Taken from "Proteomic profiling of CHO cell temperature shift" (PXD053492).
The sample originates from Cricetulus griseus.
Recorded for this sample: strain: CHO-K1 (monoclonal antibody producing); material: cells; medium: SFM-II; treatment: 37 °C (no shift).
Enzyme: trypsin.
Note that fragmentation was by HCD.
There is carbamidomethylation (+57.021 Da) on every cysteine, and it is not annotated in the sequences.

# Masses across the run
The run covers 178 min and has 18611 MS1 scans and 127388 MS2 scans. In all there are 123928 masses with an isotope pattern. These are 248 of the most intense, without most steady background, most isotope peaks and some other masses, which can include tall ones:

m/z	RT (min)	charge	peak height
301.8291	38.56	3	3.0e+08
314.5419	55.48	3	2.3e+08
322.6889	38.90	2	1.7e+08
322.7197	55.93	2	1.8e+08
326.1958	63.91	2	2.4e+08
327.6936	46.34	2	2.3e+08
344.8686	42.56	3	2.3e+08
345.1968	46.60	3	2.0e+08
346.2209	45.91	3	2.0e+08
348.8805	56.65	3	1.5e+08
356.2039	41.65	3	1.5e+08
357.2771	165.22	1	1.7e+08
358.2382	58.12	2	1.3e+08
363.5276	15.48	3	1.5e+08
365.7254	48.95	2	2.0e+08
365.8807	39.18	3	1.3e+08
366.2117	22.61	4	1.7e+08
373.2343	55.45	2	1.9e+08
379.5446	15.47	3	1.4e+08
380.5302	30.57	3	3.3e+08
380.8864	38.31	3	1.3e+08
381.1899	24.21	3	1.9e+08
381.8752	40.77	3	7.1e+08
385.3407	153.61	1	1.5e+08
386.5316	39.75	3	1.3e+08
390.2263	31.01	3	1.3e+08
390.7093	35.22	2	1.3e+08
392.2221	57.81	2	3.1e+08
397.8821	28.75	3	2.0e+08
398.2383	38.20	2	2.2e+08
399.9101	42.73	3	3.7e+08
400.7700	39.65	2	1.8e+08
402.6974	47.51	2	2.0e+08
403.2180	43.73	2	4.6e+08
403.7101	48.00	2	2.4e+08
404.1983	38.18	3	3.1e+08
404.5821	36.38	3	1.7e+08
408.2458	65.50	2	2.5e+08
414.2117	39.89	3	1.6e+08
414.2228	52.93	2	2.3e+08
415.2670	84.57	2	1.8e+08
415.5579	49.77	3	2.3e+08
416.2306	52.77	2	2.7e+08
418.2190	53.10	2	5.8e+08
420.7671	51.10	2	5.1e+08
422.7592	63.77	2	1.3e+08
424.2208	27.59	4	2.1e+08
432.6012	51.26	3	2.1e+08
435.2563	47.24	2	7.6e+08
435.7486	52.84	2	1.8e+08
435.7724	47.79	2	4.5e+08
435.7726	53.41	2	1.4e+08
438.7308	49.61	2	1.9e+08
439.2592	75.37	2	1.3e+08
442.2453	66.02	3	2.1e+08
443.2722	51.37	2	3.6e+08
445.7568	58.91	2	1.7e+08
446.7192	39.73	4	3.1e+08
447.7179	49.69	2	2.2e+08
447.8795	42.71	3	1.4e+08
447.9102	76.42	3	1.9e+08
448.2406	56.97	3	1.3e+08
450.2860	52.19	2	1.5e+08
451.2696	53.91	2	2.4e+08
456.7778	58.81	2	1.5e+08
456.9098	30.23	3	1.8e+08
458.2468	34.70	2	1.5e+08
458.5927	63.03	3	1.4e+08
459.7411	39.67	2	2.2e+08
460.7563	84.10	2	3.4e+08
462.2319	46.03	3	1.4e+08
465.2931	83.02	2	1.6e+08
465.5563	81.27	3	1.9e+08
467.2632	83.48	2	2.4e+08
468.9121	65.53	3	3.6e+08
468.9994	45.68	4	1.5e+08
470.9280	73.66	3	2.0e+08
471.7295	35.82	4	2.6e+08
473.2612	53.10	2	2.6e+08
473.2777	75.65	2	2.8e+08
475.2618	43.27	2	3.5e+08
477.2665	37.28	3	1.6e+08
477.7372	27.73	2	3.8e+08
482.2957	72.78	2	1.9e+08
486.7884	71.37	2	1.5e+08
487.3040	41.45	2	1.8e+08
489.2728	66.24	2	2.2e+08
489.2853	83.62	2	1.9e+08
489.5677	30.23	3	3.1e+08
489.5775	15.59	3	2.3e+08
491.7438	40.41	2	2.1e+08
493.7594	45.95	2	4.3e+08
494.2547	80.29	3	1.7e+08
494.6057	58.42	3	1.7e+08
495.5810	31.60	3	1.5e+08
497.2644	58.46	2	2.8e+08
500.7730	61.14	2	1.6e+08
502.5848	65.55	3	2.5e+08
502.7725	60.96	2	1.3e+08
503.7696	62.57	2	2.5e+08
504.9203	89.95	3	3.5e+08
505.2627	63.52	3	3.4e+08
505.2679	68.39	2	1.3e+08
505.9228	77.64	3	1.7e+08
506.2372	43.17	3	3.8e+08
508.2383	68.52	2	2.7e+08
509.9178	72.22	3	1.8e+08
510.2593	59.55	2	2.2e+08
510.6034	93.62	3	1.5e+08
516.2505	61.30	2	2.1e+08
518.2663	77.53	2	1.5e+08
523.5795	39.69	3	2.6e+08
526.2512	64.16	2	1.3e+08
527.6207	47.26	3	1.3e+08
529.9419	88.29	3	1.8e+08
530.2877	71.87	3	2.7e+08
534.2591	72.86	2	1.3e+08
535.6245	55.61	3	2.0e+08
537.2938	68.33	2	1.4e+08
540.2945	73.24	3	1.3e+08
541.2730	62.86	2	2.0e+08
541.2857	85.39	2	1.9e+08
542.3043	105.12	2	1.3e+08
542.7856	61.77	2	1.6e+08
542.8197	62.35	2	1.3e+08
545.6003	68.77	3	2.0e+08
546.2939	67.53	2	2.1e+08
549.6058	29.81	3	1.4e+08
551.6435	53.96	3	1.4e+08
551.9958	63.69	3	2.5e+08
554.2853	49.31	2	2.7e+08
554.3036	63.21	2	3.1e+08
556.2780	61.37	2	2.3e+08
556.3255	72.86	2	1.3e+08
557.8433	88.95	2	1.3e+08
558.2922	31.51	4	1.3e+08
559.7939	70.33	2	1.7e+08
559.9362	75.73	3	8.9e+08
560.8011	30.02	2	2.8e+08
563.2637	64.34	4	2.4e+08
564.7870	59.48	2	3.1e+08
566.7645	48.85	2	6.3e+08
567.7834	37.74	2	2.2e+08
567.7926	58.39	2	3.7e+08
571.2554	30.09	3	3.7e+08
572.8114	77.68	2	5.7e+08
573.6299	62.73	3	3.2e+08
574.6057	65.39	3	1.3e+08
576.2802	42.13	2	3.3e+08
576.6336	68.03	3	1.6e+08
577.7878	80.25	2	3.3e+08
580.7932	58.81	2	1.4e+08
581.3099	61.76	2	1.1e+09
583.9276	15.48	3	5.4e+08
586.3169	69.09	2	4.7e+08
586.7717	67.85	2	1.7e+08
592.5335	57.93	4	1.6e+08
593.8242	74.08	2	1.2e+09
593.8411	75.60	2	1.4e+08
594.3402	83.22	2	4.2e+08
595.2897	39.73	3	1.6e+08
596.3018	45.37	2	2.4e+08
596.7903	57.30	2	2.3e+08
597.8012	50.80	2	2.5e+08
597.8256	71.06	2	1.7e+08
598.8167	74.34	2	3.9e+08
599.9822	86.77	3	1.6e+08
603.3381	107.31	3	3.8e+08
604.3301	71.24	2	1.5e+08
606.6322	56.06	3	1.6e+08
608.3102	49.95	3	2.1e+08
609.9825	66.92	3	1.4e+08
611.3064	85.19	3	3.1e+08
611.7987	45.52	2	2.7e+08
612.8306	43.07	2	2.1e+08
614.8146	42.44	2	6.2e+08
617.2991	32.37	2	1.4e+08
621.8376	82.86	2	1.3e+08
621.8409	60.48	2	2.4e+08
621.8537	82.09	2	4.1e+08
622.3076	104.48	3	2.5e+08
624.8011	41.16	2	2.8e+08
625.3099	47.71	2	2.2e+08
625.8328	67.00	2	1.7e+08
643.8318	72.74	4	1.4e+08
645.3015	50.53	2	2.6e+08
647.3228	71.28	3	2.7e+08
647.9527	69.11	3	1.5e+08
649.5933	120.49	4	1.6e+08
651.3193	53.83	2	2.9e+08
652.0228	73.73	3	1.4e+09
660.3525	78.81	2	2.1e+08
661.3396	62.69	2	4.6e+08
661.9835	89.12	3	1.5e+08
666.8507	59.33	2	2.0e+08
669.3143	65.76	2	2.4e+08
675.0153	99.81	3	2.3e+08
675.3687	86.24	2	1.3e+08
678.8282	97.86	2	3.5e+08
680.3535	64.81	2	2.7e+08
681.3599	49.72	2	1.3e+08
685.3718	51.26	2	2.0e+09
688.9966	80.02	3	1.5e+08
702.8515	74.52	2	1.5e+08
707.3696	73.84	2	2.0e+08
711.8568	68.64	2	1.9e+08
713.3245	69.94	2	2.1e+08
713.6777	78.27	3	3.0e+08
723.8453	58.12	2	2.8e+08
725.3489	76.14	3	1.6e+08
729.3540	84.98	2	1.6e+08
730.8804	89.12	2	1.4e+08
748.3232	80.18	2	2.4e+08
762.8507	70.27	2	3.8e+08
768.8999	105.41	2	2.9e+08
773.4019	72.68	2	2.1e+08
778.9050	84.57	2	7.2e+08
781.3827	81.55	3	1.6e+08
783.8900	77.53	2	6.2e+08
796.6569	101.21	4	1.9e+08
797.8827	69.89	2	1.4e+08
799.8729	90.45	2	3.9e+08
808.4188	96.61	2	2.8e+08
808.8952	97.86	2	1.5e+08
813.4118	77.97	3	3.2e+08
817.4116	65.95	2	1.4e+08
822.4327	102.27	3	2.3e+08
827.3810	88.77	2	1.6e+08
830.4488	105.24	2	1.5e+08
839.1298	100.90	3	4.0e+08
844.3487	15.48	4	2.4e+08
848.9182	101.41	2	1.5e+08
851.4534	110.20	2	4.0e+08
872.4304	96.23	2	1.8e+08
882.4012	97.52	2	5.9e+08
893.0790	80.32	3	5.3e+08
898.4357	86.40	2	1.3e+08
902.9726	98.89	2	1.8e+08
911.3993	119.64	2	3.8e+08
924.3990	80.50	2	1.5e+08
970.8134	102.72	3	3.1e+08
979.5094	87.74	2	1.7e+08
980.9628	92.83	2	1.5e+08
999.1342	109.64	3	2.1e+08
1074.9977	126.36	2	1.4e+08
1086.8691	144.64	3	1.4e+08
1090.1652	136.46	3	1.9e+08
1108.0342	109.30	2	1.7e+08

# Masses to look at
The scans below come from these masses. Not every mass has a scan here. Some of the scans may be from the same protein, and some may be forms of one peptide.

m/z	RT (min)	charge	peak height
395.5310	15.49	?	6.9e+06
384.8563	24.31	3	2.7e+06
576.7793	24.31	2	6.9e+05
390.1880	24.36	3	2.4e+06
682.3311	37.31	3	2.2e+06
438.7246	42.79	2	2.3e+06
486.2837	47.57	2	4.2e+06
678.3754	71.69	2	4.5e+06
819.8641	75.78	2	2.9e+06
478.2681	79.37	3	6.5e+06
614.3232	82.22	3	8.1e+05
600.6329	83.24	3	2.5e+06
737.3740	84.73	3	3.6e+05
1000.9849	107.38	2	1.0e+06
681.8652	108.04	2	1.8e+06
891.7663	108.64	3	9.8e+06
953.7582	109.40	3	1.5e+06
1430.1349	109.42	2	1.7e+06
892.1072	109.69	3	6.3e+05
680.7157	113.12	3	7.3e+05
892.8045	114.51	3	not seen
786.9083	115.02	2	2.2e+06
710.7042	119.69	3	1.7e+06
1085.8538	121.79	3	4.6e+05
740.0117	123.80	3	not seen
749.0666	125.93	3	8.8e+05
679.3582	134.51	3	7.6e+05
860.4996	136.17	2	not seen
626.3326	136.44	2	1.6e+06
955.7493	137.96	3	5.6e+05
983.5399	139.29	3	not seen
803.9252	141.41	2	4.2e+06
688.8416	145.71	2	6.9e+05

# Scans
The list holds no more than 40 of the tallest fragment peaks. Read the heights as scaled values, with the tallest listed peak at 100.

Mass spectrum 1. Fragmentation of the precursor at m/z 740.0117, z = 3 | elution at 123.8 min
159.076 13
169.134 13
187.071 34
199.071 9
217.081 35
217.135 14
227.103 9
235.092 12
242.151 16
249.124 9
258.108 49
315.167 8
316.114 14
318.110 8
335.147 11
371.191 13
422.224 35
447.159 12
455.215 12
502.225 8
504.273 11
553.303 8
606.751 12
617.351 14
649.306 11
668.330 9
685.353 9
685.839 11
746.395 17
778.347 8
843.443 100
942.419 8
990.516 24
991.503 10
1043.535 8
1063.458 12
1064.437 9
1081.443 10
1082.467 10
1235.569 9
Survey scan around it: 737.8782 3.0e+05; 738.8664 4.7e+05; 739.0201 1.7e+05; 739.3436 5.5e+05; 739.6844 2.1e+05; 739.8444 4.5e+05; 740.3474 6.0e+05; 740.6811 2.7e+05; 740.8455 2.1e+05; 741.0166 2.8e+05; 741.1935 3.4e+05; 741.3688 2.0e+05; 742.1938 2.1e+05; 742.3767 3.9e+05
Peptide: IMQEFESDTFFPEIDLEK, probability 99%
Peaks accounted for:
internal ES-18 199.071
internal ES 217.081
a2 217.135
internal PE 227.103
internal TF 249.124
internal QE 258.108
y7^2+ 422.224
internal PEID 455.215
b4 502.225
y4 504.273
y5 617.351
b5 649.306
y11-18^2+ 668.330
y6 746.395
b6 778.347
y7 843.443
y8 990.516
b9-18 1063.458
b9-17 1064.437
b9 1081.443

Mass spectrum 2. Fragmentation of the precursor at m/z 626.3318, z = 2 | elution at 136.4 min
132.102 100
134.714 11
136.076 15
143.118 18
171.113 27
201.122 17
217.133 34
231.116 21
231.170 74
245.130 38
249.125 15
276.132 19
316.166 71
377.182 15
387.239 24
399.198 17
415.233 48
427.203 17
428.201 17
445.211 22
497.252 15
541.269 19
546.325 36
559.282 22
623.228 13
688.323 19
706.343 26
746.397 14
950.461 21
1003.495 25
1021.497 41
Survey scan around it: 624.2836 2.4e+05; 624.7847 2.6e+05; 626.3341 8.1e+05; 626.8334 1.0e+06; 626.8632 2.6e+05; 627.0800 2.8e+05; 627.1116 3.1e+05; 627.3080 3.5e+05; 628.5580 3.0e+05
Peptide: GAFTSLEPFAVL, probability 99%
Peaks accounted for:
y1 132.102
internal AV-28 143.118
internal AV 171.113
internal SL 201.122
internal PF-28 217.133
y2 231.170
internal PF 245.130
internal FT 249.125
b3 276.132
internal PFA 316.166
b4 377.182
internal PFAV 415.233
internal EPFA 445.211
y5 546.325
b6-18 559.282
b7-18 688.323
b7 706.343
b9 950.461
b10-18 1003.495
b10 1021.497

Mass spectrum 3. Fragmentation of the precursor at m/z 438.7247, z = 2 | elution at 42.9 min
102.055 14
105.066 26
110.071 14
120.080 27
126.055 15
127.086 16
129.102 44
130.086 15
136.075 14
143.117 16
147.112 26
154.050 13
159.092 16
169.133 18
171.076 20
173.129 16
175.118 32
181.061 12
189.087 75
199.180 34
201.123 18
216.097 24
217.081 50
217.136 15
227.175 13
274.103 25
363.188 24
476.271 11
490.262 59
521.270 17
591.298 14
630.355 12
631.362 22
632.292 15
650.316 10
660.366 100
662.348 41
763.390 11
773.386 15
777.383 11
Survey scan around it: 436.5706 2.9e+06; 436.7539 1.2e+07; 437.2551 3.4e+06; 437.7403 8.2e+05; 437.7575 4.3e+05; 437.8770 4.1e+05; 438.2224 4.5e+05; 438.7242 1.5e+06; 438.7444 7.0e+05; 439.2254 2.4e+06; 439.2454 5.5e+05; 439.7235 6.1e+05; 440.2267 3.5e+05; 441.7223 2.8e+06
Peptide: SEGISLDR, probability 95%
Peaks accounted for:
Imm-E 102.055
y1 175.118
a2 189.087
b2 217.081
b3 274.103
y4 490.262
y6 660.366

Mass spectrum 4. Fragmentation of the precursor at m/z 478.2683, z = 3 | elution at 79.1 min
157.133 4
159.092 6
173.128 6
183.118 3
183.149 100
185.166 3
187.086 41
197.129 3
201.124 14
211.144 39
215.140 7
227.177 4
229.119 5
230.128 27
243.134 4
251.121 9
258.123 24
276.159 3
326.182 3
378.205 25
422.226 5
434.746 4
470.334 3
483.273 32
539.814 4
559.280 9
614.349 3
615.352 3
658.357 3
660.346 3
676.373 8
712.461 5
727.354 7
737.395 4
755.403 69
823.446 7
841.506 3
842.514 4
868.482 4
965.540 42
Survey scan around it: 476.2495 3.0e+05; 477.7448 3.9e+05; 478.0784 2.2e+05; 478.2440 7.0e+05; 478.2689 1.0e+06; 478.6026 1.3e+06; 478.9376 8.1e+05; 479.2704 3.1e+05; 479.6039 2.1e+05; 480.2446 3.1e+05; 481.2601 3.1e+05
Peptide: AWPIPLPVHSTSK, probability 99%
Peaks accounted for:
y3-18^2+ 159.092
internal PI-28 183.149
internal PV 197.129
internal PI 211.144
a2 230.128
b2 258.123
y7^2+ 378.205
y4 422.226
y8^2+ 434.746
y9^2+ 483.273
y10^2+ 539.814
y5 559.280
y6 658.357
y7-18 737.395
y7 755.403
y8 868.482
y9 965.540

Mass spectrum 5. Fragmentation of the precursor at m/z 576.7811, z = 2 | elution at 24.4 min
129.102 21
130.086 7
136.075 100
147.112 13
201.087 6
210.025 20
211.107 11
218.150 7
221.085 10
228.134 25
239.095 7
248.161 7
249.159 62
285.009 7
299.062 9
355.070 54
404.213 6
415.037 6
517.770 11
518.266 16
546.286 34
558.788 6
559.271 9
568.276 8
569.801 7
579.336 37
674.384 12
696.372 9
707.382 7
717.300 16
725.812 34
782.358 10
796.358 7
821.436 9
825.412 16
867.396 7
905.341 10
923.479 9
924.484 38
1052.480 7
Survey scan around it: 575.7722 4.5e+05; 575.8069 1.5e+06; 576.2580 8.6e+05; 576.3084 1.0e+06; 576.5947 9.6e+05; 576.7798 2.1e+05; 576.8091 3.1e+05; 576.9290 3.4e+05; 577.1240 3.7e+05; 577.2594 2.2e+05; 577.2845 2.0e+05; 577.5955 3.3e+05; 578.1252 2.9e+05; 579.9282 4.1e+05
Peptide: EAMNQPGHLR, probability 90%
Peaks accounted for:
b2 201.087
p-17^2+ 568.276
y5 579.336
y6 707.382
y7 821.436

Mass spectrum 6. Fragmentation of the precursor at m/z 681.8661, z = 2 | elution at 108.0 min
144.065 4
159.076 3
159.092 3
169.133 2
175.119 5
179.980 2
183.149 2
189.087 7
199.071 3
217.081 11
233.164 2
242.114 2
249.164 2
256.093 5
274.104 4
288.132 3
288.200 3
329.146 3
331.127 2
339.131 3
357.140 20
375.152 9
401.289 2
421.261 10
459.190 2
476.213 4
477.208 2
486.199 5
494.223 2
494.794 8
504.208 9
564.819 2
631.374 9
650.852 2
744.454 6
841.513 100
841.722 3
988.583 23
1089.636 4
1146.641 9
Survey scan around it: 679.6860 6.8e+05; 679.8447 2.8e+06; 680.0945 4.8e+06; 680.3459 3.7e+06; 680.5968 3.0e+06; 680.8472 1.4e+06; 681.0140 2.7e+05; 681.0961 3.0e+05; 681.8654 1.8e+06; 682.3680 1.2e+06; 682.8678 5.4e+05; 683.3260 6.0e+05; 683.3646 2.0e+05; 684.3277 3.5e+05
Peptide: DTGTFPITEIIR, probability 99%
Peaks accounted for:
internal TG 159.076
y1 175.119
a2 189.087
b2-18 199.071
b2 217.081
b3-18 256.093
b3 274.104
y2 288.200
b4-18 357.140
b4 375.152
y3 401.289
y7^2+ 421.261
y8^2+ 494.794
b5-18 504.208
y10-18^2+ 564.819
y5 631.374
y6 744.454
y7 841.513
y8 988.583
y9 1089.636
y10 1146.641

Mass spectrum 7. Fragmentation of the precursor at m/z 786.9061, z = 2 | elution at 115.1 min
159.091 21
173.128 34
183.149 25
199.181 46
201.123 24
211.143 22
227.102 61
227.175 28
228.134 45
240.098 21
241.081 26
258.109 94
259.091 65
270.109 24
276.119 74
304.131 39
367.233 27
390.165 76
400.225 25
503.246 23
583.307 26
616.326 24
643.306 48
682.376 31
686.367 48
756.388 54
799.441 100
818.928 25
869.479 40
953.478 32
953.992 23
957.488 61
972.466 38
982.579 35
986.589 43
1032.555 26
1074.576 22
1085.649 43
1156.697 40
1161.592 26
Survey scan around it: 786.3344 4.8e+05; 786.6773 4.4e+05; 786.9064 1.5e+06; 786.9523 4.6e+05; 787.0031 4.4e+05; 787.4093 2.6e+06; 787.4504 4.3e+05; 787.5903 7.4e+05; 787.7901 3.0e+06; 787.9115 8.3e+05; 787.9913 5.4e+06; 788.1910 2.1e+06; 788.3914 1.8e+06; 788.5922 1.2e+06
Peptide: LLPEYPGVLSEVQE, probability 90%
Peaks accounted for:
a2 199.181
b2 227.175
y2-18 258.109
y2-17 259.091
y2 276.119
internal PGVL 367.233
internal PEY 390.165
internal LPEY 503.246
internal PGVLSE 583.307
b5 616.326
internal PEYPGV 643.306
b8 869.479
y9 957.488

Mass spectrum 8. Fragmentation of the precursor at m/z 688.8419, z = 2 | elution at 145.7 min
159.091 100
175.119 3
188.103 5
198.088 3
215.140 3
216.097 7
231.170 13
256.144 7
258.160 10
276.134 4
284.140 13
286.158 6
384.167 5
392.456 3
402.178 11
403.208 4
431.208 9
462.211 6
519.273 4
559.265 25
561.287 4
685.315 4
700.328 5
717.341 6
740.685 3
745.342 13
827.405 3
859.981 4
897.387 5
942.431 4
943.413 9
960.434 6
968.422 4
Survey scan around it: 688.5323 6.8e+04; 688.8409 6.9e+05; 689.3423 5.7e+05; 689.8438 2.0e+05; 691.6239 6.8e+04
Peptide: NTWPWFQWVL, probability 99%
Peaks accounted for:
Imm-W 159.091
a2 188.103
b2-18 198.088
b2 216.097
y2 231.170
internal WP-28 256.144
internal FQ 276.134
internal WP 284.140
b3-18 384.167
b3 402.178
internal PWF 431.208
internal WFQ 462.211
internal PWFQ 559.265
b5 685.315
internal PWFQW 745.342
b7-18 942.431
b7-17 943.413
b7 960.434

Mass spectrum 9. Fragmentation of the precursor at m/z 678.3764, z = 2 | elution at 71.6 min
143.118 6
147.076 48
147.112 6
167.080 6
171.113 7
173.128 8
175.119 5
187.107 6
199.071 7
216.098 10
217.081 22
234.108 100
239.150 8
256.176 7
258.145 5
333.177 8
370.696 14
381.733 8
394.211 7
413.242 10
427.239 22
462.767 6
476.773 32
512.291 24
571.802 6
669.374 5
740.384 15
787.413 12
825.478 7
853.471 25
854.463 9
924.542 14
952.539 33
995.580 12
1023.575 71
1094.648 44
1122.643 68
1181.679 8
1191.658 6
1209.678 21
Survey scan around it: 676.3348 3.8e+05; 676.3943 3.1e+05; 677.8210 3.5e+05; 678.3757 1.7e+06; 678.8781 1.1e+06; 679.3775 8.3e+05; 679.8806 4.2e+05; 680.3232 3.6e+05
Peptide: VRPLNCIVAVSQ, probability 99%
Peaks accounted for:
internal VA-28 143.118
y1 147.076
internal VA 171.113
internal VS 187.107
y2-18 216.098
y2-17 217.081
y2 234.108
b2-17 239.150
b2 256.176
internal AVS 258.145
y3 333.177
b6^2+ 370.696
b7^2+ 427.239
b8^2+ 476.773
b9^2+ 512.291
p-18^2+ 669.374
b6 740.384
a7 825.478
b7 853.471
a8 924.542
b8 952.539
a9 995.580
b9 1023.575
a10 1094.648
b10 1122.643
a11 1181.679
b11-18 1191.658
b11 1209.678

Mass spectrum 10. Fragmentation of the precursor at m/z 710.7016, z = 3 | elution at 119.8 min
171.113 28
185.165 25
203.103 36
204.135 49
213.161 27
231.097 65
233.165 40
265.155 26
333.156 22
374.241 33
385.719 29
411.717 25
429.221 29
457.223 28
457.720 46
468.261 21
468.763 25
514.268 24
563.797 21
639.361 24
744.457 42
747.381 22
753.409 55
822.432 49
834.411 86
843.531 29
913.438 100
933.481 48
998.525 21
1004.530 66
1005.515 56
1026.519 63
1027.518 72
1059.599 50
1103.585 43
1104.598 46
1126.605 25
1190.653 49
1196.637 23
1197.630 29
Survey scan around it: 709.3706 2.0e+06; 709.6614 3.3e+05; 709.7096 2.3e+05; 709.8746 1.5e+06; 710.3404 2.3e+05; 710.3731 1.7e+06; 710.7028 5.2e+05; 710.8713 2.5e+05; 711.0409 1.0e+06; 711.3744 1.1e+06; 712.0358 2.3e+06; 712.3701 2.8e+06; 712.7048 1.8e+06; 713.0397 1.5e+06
Peptide: no reliable match

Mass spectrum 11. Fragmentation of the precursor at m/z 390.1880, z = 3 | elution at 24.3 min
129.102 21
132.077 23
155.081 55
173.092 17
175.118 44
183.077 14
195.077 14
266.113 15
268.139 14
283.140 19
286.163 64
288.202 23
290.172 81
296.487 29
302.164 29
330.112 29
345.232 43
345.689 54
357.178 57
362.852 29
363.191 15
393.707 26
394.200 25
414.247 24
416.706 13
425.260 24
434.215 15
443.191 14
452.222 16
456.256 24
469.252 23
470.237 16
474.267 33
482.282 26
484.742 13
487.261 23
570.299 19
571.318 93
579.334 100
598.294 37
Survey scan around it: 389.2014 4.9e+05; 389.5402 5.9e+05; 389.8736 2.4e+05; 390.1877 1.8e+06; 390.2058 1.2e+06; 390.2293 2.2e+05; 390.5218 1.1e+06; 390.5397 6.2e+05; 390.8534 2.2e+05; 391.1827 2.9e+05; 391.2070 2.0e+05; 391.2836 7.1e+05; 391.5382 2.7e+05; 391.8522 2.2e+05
Peptide: EAM(ox)NQPGHLR, probability 99%
Peaks accounted for:
a2 173.092
y1 175.118
b2-18 183.077
internal QPG 283.140
y2 288.202
y5^2+ 290.172
b3-18 330.112
y6-17^2+ 345.689
y3 425.260
y4 482.282
y8^2+ 484.742
y5 579.334

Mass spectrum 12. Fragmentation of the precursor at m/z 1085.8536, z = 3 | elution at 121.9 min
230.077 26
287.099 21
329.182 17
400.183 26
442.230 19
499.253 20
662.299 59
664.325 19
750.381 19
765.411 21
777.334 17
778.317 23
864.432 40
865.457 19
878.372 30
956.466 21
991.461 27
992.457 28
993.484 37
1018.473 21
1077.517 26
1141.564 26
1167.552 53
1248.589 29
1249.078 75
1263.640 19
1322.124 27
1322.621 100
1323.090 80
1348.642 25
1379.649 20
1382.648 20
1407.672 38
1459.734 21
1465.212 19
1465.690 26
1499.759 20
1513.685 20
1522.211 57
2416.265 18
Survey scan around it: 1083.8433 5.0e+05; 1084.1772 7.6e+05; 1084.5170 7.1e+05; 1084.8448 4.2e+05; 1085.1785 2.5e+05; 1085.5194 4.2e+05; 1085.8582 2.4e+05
Peptide: VINDGLFYYEQDLWTEKFEPEYSQ(deam)IK, probability 40%; or VINDGLFYYEQ(deam)DLWTEKFEPEYSQIK, probability 30%; or something unlisted, probability 30%
Peaks accounted for (best match):
internal NDG 287.099
internal INDG 400.183
b4 442.230
b5 499.253
y12^2+ 750.381
y17-17^2+ 1077.517
y9 1141.564
y18^2+ 1167.552
y19^2+ 1249.078
y20^2+ 1322.621
y22^2+ 1407.672
y23^2+ 1465.212
y12 1499.759
y24-17^2+ 1513.685
y24^2+ 1522.211

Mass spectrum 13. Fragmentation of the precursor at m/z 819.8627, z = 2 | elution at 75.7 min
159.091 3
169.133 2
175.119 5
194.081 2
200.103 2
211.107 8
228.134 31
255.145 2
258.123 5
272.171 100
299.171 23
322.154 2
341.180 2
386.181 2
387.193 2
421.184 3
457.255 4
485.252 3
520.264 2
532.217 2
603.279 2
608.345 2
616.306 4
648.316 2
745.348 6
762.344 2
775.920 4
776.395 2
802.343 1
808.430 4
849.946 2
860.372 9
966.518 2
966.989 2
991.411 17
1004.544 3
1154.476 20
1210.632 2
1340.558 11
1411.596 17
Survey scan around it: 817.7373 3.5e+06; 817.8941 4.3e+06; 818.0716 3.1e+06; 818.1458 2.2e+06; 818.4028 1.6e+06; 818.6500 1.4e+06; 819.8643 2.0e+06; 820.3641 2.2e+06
Peptide: VQAWYMDESAADPR, probability 99%
Peaks accounted for:
Imm-W 159.091
y1 175.119
internal QA 200.103
b2-17 211.107
b2 228.134
y2-17 255.145
internal AW 258.123
y2 272.171
b3 299.171
internal QAW 386.181
y3 387.193
internal AWY 421.184
a4 457.255
b4 485.252
y6 616.306
b5 648.316
y7 745.348
y8 860.372
y9 991.411
y10 1154.476
y11 1340.558
y12 1411.596

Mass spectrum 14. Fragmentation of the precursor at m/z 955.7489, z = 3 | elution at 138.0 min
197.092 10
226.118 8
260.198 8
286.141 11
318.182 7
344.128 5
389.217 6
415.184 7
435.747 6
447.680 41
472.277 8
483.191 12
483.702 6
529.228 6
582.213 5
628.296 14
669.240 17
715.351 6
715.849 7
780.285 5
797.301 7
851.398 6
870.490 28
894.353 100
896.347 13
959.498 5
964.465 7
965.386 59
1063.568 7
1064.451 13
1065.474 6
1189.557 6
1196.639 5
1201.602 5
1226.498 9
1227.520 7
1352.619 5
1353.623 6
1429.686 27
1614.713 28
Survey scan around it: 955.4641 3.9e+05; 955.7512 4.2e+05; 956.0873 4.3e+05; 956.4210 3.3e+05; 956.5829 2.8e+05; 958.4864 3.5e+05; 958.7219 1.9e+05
Peptide: IGFAPSSWIDDYFDWVAPQSSCCR via the M+1 peak, probability 99%
Peaks accounted for:
internal PQ 226.118
b3 318.182
b4 389.217
y7^2+ 447.680
y8^2+ 483.191
y4 582.213
y5 669.240
y6-17 780.285
y6 797.301
y7 894.353
b9 959.498
y8 965.386
y9 1064.451
b11 1189.557
b12 1352.619
b12 iso1 1353.623
b14 1614.713

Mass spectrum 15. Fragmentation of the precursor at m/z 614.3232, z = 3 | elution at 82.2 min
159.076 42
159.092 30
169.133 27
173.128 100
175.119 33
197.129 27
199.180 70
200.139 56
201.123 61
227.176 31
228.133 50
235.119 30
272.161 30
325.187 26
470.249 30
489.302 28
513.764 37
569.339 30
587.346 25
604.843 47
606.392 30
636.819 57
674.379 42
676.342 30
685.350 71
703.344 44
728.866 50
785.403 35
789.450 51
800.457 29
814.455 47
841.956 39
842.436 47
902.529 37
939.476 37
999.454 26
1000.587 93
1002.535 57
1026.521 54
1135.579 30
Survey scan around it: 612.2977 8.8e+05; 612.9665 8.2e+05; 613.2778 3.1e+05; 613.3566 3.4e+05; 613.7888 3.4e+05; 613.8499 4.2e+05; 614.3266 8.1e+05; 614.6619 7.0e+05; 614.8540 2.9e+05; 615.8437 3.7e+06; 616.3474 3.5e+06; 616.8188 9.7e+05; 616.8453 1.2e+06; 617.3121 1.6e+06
Peptide: SALLSPHTCSISGLLER, probability 99%
Peaks accounted for:
b2 159.076
y1 175.119
b3 272.161
b6 569.339
y5 587.346
y11^2+ 636.819
y6 674.379
y12-18^2+ 676.342
y12^2+ 685.350
y13^2+ 728.866
y14^2+ 785.403
y15^2+ 841.956
y10 1135.579

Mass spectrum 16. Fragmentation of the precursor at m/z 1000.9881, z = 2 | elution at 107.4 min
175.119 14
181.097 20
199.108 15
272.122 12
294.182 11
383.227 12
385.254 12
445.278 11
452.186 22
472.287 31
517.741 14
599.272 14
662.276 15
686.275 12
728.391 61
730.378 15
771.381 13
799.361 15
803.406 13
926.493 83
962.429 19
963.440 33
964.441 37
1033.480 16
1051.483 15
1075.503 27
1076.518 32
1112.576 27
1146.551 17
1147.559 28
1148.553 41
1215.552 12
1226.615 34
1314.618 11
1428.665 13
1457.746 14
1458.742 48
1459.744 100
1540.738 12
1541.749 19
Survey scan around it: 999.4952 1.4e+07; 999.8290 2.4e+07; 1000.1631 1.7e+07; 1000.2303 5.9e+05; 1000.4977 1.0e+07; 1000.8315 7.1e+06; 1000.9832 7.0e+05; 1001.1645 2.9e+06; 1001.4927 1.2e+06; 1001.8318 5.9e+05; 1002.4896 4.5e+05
Peptide: VGDFGDAINWPTPGEIANK, probability 90%
Peaks accounted for:
b3 272.122
y4 445.278
b7 662.276
y7 728.391
y9 926.493
y10 1112.576
y11 1226.615
Probable second peptide in the scan: ADHQPLTEASYVNLPTIALCNTDSPLR (3+, m/z 999.50): y1 175.119, y3 385.254, b4 452.186, y4 472.287, y8 962.429, y10 1146.551, y13 1457.746

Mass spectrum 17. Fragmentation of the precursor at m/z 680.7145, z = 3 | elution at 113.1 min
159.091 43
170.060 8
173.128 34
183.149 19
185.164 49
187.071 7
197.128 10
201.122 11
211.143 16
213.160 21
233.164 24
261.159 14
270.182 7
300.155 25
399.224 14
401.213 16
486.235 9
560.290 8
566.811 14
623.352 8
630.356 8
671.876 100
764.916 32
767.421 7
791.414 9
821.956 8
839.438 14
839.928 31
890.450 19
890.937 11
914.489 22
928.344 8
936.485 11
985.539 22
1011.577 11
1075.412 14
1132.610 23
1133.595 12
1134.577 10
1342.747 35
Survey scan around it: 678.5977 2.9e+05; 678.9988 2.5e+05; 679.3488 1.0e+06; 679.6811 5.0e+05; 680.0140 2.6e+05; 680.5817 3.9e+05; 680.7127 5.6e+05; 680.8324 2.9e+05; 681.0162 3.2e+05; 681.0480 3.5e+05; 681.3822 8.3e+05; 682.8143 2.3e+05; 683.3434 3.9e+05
Peptide: VLGELWPLFGGQLTKPER, probability 99%
Peaks accounted for:
Imm-W 159.091
internal PL-28 183.149
a2 185.164
internal GE 187.071
internal PL 211.143
b2 213.160
internal LF-28 233.164
internal LF 261.159
b3 270.182
internal LGE 300.155
b4 399.224
y3 401.213
internal GELW 486.235
y10^2+ 566.811
y11^2+ 623.352
y5 630.356
y12^2+ 671.876
y13^2+ 764.916
y16^2+ 914.489
y9 985.539
y10 1132.610
y12 1342.747

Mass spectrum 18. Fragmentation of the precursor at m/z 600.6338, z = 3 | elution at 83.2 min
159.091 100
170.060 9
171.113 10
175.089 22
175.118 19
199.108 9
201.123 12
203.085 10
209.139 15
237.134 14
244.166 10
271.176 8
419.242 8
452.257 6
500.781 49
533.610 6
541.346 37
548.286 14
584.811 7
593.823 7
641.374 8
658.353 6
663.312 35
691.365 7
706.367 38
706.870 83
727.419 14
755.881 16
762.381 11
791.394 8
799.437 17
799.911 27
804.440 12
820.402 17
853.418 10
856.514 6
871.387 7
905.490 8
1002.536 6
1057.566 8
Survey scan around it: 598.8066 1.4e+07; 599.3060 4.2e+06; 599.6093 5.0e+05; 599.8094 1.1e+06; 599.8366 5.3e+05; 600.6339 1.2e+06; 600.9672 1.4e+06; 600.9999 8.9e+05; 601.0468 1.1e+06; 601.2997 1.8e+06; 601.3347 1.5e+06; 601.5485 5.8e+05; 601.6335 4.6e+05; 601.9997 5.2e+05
Peptide: unknown

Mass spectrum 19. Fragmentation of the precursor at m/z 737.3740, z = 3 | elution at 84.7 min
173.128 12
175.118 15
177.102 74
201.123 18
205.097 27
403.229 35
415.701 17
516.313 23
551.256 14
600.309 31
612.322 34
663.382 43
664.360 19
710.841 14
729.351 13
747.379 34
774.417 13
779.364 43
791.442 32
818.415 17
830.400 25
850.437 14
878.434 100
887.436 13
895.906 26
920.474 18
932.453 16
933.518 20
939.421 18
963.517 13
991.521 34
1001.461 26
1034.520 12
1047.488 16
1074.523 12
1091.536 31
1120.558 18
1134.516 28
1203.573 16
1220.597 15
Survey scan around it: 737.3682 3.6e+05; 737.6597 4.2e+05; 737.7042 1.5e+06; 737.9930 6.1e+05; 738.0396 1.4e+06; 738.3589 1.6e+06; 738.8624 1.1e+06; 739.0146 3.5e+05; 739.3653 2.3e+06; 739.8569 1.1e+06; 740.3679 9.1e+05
Peptide: ILHAELQQYLGNPQDSLDR, probability 90%
Peaks accounted for:
y1 175.118
y3 403.229
y7^2+ 415.701
y7 830.400
b8 933.518
y9 1001.461
Probable second peptide in the scan: LGEHNIDVLEGNEQFINAAK (3+, m/z 737.70): y5 516.313, b5 551.256, y6 663.382, b7 779.364, y7 791.442, b8 878.434, y8 920.474, b9 991.521, y9 1034.520, b10 1120.558

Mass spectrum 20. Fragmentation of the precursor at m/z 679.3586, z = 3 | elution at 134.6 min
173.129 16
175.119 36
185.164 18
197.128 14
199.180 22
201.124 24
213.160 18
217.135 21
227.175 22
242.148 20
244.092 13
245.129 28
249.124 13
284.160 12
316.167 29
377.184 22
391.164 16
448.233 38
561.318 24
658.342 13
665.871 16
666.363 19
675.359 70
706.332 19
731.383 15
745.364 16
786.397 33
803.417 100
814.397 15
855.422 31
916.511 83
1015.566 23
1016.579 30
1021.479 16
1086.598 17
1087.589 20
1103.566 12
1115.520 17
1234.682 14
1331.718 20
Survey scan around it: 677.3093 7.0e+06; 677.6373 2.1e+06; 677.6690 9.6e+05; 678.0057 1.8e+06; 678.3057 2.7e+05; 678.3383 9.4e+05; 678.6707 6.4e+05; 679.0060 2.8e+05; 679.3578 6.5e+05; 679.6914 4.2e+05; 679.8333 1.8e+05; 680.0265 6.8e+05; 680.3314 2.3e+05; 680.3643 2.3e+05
Relative to scan 2, the neutral mass is about 784.40 Da heavier. Recurring here: scan 2's b4, b7 and b10. Moved by the same mass: scan 2's y1 to 916.511 (y7 here), y2 to 1015.566 (y8 here).
Peptide: GAFTSLEPFAVLQNLCIR, probability 99%
Peaks accounted for:
internal SL-28 173.129
y1 175.119
internal VL-28 185.164
internal SL 201.124
internal VL 213.160
internal PF-28 217.135
internal LQ 242.148
internal PF 245.129
internal FT 249.124
internal PFA 316.167
b4 377.184
y3 448.233
y4 561.318
y5-17 658.342
y11^2+ 665.871
y5 675.359
b7 706.332
y6-17 786.397
y6 803.417
y7 916.511
y8 1015.566
b10 1021.479
y9 1086.598

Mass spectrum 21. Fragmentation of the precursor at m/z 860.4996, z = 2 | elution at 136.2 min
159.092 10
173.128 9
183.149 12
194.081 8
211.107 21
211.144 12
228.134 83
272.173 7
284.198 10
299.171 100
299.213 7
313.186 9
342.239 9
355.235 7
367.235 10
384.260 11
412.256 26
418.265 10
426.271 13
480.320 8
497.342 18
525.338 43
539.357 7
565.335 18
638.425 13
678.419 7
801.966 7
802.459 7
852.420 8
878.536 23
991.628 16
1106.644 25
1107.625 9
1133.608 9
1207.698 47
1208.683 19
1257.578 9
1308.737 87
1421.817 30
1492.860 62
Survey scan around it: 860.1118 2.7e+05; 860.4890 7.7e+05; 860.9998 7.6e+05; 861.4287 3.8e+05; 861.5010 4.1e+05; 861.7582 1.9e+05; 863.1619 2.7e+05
Peptide: VQALTTDISLIFSALK, probability 99%
Peaks accounted for:
b2-17 211.107
b2 228.134
b3 299.171
internal QAL 313.186
a4 384.260
b4 412.256
y4 418.265
y5 565.335
y6 678.419
y15-18^2+ 801.966
y15-17^2+ 802.459
y8 878.536
y9 991.628
y10 1106.644
y11 1207.698
y12 1308.737
y13 1421.817
y14 1492.860

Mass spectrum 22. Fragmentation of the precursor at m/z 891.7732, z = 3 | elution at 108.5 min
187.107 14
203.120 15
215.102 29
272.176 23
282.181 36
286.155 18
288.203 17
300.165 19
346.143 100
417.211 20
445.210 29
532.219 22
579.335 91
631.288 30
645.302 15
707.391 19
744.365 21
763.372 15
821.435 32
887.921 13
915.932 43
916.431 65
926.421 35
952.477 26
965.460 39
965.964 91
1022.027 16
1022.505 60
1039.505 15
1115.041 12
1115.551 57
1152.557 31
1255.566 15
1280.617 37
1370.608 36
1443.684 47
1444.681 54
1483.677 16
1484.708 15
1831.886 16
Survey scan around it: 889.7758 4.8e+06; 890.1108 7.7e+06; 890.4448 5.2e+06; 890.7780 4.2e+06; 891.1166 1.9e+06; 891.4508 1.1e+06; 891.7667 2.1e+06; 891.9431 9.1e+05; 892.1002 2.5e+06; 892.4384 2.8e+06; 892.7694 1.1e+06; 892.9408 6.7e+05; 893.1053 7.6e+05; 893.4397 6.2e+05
Compared with scan 5, this peptide measures about 1520.75 Da heavier. The peaks in common include that scan's y5, y6 and y7.
Peptide: VDMVWIVGGSSVYKEAMNQPGHLR, probability 90%
Peaks accounted for:
a2 187.107
b2 215.102
internal VW 286.155
y2 288.203
b3 346.143
b4 445.210
internal DMVW 532.219
y5 579.335
b5 631.288
y6 707.391
b6 744.365
y13-17^2+ 763.372
y7 821.435
y8 952.477
y19^2+ 1022.027
y10 1152.557

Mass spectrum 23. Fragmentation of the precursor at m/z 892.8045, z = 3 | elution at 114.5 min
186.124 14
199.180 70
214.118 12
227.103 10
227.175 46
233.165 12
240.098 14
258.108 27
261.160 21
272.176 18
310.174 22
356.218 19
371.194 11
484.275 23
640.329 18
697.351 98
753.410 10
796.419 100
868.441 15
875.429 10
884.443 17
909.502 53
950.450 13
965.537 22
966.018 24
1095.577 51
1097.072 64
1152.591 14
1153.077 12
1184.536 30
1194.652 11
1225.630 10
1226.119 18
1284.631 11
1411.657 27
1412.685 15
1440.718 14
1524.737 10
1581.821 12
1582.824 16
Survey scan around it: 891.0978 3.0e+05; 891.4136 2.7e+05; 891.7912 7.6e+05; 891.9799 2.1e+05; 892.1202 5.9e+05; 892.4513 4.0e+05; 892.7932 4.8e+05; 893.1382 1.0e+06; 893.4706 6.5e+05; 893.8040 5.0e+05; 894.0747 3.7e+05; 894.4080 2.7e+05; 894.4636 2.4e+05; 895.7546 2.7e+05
Peptide: LIEQPELADKVDMVWIVGGSSVYK, probability 90%
Peaks accounted for:
a2 199.180
internal VGG 214.118
internal PE 227.103
b2 227.175
internal EQ-18 240.098
internal EQ 258.108
y2 310.174
b3 356.218
internal IEQ 371.194
b4 484.275
y6 640.329
y7 697.351
y8 796.419
b15^2+ 884.443
y9 909.502
y10 1095.577
y20^2+ 1097.072
y21-17^2+ 1152.591
y11 1194.652
y13 1440.718
b14 1581.821
b14 iso1 1582.824

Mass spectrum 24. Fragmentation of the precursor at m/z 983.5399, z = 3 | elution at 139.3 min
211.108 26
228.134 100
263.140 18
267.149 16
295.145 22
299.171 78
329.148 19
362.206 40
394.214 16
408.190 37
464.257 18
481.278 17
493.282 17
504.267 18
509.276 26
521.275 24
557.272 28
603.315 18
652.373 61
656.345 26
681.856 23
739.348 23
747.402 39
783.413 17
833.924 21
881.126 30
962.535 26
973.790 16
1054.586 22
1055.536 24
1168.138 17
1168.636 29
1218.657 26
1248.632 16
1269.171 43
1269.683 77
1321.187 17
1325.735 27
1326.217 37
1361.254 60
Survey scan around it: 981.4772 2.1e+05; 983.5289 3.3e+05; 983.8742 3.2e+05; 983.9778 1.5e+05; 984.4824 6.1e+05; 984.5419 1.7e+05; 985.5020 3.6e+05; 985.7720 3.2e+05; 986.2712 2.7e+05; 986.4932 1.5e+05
Peptide: VQALTTDISLIFSALKDSTVVEIVEEK, probability 60%; or something unlisted, probability 40%
Peaks accounted for:
b2-17 211.108
b2 228.134
b3 299.171
y8-17^2+ 464.257
y4 504.267
y21^2+ 1168.138
y21^2+ iso1 1168.636
y22^2+ 1218.657
y23^2+ 1269.171
y23^2+ iso1 1269.683
y24^2+ 1325.735
y25^2+ 1361.254

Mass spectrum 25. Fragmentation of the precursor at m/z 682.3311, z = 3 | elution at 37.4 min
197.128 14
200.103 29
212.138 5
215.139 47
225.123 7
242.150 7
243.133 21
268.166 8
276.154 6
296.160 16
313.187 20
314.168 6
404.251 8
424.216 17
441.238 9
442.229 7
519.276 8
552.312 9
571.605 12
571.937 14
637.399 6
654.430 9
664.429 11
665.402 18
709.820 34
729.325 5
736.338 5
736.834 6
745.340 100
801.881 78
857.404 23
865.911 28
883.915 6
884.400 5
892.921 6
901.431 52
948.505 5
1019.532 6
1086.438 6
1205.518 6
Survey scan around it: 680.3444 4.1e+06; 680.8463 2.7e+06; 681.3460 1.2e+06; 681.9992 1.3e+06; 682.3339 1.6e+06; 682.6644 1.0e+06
Peptide: no confident match

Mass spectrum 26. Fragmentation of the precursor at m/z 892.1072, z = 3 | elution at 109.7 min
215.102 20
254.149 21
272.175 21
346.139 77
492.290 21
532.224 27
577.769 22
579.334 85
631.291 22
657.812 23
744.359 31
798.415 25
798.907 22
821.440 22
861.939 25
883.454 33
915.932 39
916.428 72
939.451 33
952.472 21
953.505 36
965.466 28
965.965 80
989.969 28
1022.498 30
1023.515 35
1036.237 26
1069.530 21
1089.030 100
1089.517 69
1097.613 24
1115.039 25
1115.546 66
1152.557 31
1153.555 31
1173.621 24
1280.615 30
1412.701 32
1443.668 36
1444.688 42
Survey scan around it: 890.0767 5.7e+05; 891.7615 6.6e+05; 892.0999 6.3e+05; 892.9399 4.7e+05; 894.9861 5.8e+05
Peptide: unidentified

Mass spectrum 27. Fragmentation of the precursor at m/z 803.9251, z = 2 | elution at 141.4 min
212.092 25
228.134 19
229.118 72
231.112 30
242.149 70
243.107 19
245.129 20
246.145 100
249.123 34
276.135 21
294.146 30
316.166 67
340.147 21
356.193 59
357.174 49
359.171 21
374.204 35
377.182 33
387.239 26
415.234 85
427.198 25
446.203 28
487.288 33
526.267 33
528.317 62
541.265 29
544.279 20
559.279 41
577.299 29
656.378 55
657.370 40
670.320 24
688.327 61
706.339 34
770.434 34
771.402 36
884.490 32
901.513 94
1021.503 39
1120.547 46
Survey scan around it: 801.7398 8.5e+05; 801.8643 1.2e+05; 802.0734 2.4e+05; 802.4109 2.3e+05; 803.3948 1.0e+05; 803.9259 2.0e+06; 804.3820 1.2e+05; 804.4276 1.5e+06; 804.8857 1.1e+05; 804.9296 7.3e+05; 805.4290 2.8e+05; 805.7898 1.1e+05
Compared with scan 2, the neutral mass is about 355.19 Da heavier. The peaks in common include that scan's b3, b4, b7 and b10. Moved by the same mass: scan 2's y1 to 487.288 (y4 here), y5 to 901.513 (y8 here).
Peptide: GAFTSLEPFAVLQNL, probability 99%
Peaks accounted for:
y2-18 228.134
y2-17 229.118
internal FT-18 231.112
internal LQ 242.149
internal QN 243.107
internal PF 245.129
y2 246.145
internal FT 249.123
b3 276.135
internal PFA 316.166
y3-18 356.193
y3-17 357.174
b4-18 359.171
y3 374.204
b4 377.182
internal PFAV 415.234
b5-18 446.203
y4 487.288
internal PFAVL 528.317
b6 577.299
internal PFAVLQ 656.378
b7-18 688.327
b7 706.339
y8-17 884.490
y8 901.513
b10 1021.503

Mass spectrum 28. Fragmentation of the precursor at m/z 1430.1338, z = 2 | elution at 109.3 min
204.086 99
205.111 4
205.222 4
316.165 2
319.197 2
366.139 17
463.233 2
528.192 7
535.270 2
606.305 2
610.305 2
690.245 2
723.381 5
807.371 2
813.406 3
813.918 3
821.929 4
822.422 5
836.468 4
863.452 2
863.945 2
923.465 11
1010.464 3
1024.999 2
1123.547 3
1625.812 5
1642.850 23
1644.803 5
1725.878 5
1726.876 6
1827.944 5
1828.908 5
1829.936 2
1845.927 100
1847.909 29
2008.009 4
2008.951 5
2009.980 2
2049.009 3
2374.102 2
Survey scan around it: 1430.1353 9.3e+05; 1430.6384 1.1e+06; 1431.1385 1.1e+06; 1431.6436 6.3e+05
Peptide: APFFFLLSN(HexNAc2Hex5)ATDATK, probability 90%
Peaks accounted for:
ox HexNAc 204.086
b3 316.165
y3 319.197
ox HexHexNAc 366.139
b4 463.233
ox Hex2HexNAc 528.192
y5 535.270
y6 606.305
b5 610.305
b6 723.381
Y0^2+ 821.929
b7 836.468
Y1^2+ 923.465
Y2^2+ 1024.999
Y0 1642.850
Y1 1845.927
Y2 2049.009

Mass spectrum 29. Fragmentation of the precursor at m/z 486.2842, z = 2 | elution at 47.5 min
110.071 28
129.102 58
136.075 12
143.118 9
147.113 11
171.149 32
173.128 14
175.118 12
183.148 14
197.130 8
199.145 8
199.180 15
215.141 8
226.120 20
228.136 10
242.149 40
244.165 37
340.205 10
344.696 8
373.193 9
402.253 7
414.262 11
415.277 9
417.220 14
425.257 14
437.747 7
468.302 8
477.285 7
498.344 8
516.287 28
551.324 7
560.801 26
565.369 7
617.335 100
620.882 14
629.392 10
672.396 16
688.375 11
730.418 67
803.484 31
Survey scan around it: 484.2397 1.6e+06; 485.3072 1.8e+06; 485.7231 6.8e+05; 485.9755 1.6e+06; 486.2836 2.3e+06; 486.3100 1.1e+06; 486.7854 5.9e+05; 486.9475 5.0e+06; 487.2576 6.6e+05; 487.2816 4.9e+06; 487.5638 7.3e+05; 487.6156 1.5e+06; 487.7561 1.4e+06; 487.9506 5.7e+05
Peptide: AGILTVNQR, probability 99%
Peaks accounted for:
y1 175.118
b3 242.149
y3 417.220
y4 516.287
y5 617.335
y6 730.418

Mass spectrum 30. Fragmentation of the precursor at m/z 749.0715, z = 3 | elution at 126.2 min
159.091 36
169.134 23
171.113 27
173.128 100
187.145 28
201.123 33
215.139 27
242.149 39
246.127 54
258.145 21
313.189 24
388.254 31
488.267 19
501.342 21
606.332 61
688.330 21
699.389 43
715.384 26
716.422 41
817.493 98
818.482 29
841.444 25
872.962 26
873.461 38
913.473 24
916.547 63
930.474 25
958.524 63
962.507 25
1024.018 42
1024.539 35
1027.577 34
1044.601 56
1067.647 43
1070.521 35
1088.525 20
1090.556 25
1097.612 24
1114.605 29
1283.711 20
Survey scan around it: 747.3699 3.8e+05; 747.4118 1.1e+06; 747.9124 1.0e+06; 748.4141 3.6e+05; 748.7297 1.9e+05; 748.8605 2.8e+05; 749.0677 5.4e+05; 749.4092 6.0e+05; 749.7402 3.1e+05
Peptide: CLTALEELGTLQVTSQILQK, probability 90%
Peaks accounted for:
a2 246.127
y2-17 258.145
y3 388.254
y4 501.342
b6 688.330
y6 716.422
y7 817.493
y8 916.547
b8 930.474
y9-17 1027.577
y9 1044.601
b10-18 1070.521
b10 1088.525

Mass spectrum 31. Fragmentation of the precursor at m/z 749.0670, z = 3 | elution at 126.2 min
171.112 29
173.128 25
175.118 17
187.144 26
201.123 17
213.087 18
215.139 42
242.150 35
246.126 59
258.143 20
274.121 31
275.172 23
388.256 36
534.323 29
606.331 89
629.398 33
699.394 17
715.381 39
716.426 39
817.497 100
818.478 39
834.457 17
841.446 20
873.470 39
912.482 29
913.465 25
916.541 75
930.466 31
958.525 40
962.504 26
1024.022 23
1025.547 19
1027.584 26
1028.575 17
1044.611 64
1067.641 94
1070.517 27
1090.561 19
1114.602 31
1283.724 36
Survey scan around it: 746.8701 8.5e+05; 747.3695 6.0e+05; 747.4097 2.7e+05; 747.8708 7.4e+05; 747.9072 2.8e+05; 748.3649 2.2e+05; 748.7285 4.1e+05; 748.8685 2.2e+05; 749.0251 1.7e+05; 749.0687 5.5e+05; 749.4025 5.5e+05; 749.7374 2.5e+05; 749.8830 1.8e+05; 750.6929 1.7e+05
Same precursor as scan 30 and at about the same time. Recurring here: that scan's b8, y3, y6, y8 and y9.
Peptide: CLTALEELGTLQVTSQILQK, probability 90%
Peaks accounted for:
a2 246.126
y2-17 258.143
b2 274.121
y2 275.172
y3 388.256
y5 629.398
y6-17 699.394
y6 716.426
y8 916.541
b8 930.466
y9-17 1027.584
y9 1044.611
b10-18 1070.517

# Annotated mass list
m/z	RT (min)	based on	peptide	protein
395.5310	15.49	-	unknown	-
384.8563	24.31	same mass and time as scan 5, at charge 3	EAMNQPGHLR	DHFR
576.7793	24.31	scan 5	EAMNQPGHLR	DHFR
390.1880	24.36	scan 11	EAM(ox)NQPGHLR	DHFR
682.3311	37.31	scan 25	unknown	-
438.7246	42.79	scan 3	SEGISLDR	Hdgfl2
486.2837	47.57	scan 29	AGILTVNQR	Uncharacterized protein LOC118238197 (A0A9J7K0H3)
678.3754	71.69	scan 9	VRPLNCIVAVSQ	DHFR
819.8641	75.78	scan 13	VQAWYMDESAADPR	Adi1
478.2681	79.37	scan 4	AWPIPLPVHSTSK	Uncharacterized protein LOC118238197 (A0A9J7K0H3)
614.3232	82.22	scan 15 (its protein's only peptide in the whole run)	SALLSPHTCSISGLLER	Setd6 (rests on one peptide)
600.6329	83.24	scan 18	unknown	-
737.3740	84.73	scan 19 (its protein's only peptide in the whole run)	ILHAELQQYLGNPQDSLDR	Trappc12 (rests on one peptide)
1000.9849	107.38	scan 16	VGDFGDAINWPTPGEIANK	Larp1
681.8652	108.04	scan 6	DTGTFPITEIIR	Uncharacterized protein LOC118238197 (A0A9J7K0H3)
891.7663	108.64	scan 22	VDMVWIVGGSSVYKEAMNQPGHLR	DHFR
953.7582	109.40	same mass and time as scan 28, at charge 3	APFFFLLSN(HexNAc2Hex5)ATDATK	Uncharacterized protein LOC118238197 (A0A9J7K0H3)
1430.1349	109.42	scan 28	APFFFLLSN(HexNAc2Hex5)ATDATK	Uncharacterized protein LOC118238197 (A0A9J7K0H3)
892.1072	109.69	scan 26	unknown	-
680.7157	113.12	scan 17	VLGELWPLFGGQLTKPER	Abcd3
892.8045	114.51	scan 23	LIEQPELADKVDMVWIVGGSSVYK	DHFR
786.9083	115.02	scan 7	LLPEYPGVLSEVQE	DHFR
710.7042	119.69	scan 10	unknown	-
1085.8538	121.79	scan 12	VINDGLFYYEQDLWTEKFEPEYSQ(deam)IK (only a guess)	Larp1, if the peptide is right
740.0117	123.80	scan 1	IMQEFESDTFFPEIDLEK	DHFR
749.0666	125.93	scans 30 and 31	CLTALEELGTLQVTSQILQK	Hdgfl2
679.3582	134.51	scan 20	GAFTSLEPFAVLQNLCIR	Uncharacterized protein LOC118238197 (A0A9J7K0H3)
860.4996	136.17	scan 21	VQALTTDISLIFSALK	Larp1
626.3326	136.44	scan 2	GAFTSLEPFAVL	Uncharacterized protein LOC118238197 (A0A9J7K0H3)
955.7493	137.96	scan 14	IGFAPSSWIDDYFDWVAPQSSCCR via the M+1 peak	NPC1
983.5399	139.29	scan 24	VQALTTDISLIFSALKDSTVVEIVEEK (uncertain)	Larp1, if the peptide is right
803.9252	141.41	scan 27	GAFTSLEPFAVLQNL	Uncharacterized protein LOC118238197 (A0A9J7K0H3)
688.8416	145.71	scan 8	NTWPWFQWVL	Uncharacterized protein LOC118238197 (A0A9J7K0H3)

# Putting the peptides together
- Scans 1, 5, 7, 9, 11, 22 and 23: 6 peptides of Dihydrofolate reductase (DHFR, Q2MH30). These scans cover residues 2-13, 100-133, 139-156 and 159-172 of its 187 residues.
- Scans 2, 4, 6, 8, 20, 27, 28 and 29: 8 peptides of Uncharacterized protein LOC118238197 (LOC118238197, A0A9J7K0H3). These scans cover residues 31-43, 226-235, 240-257, 295-309, 350-361 and 423-431 of its 583 residues.
- Scans 3, 30 and 31: 2 peptides of Hepatoma-derived growth factor-related protein 2 (Hdgfl2, A0A8C2LZQ2). These scans cover residues 448-455 and 490-509 of its 666 residues.
- Scans 16 and 21: 2 peptides of LOW QUALITY PROTEIN: la-related protein 1 isoform X2 (Larp1, A0A8C2MEK4). These scans cover residues 140-158 and 422-437 of its 1072 residues. Scans 12 and 24 may belong here too.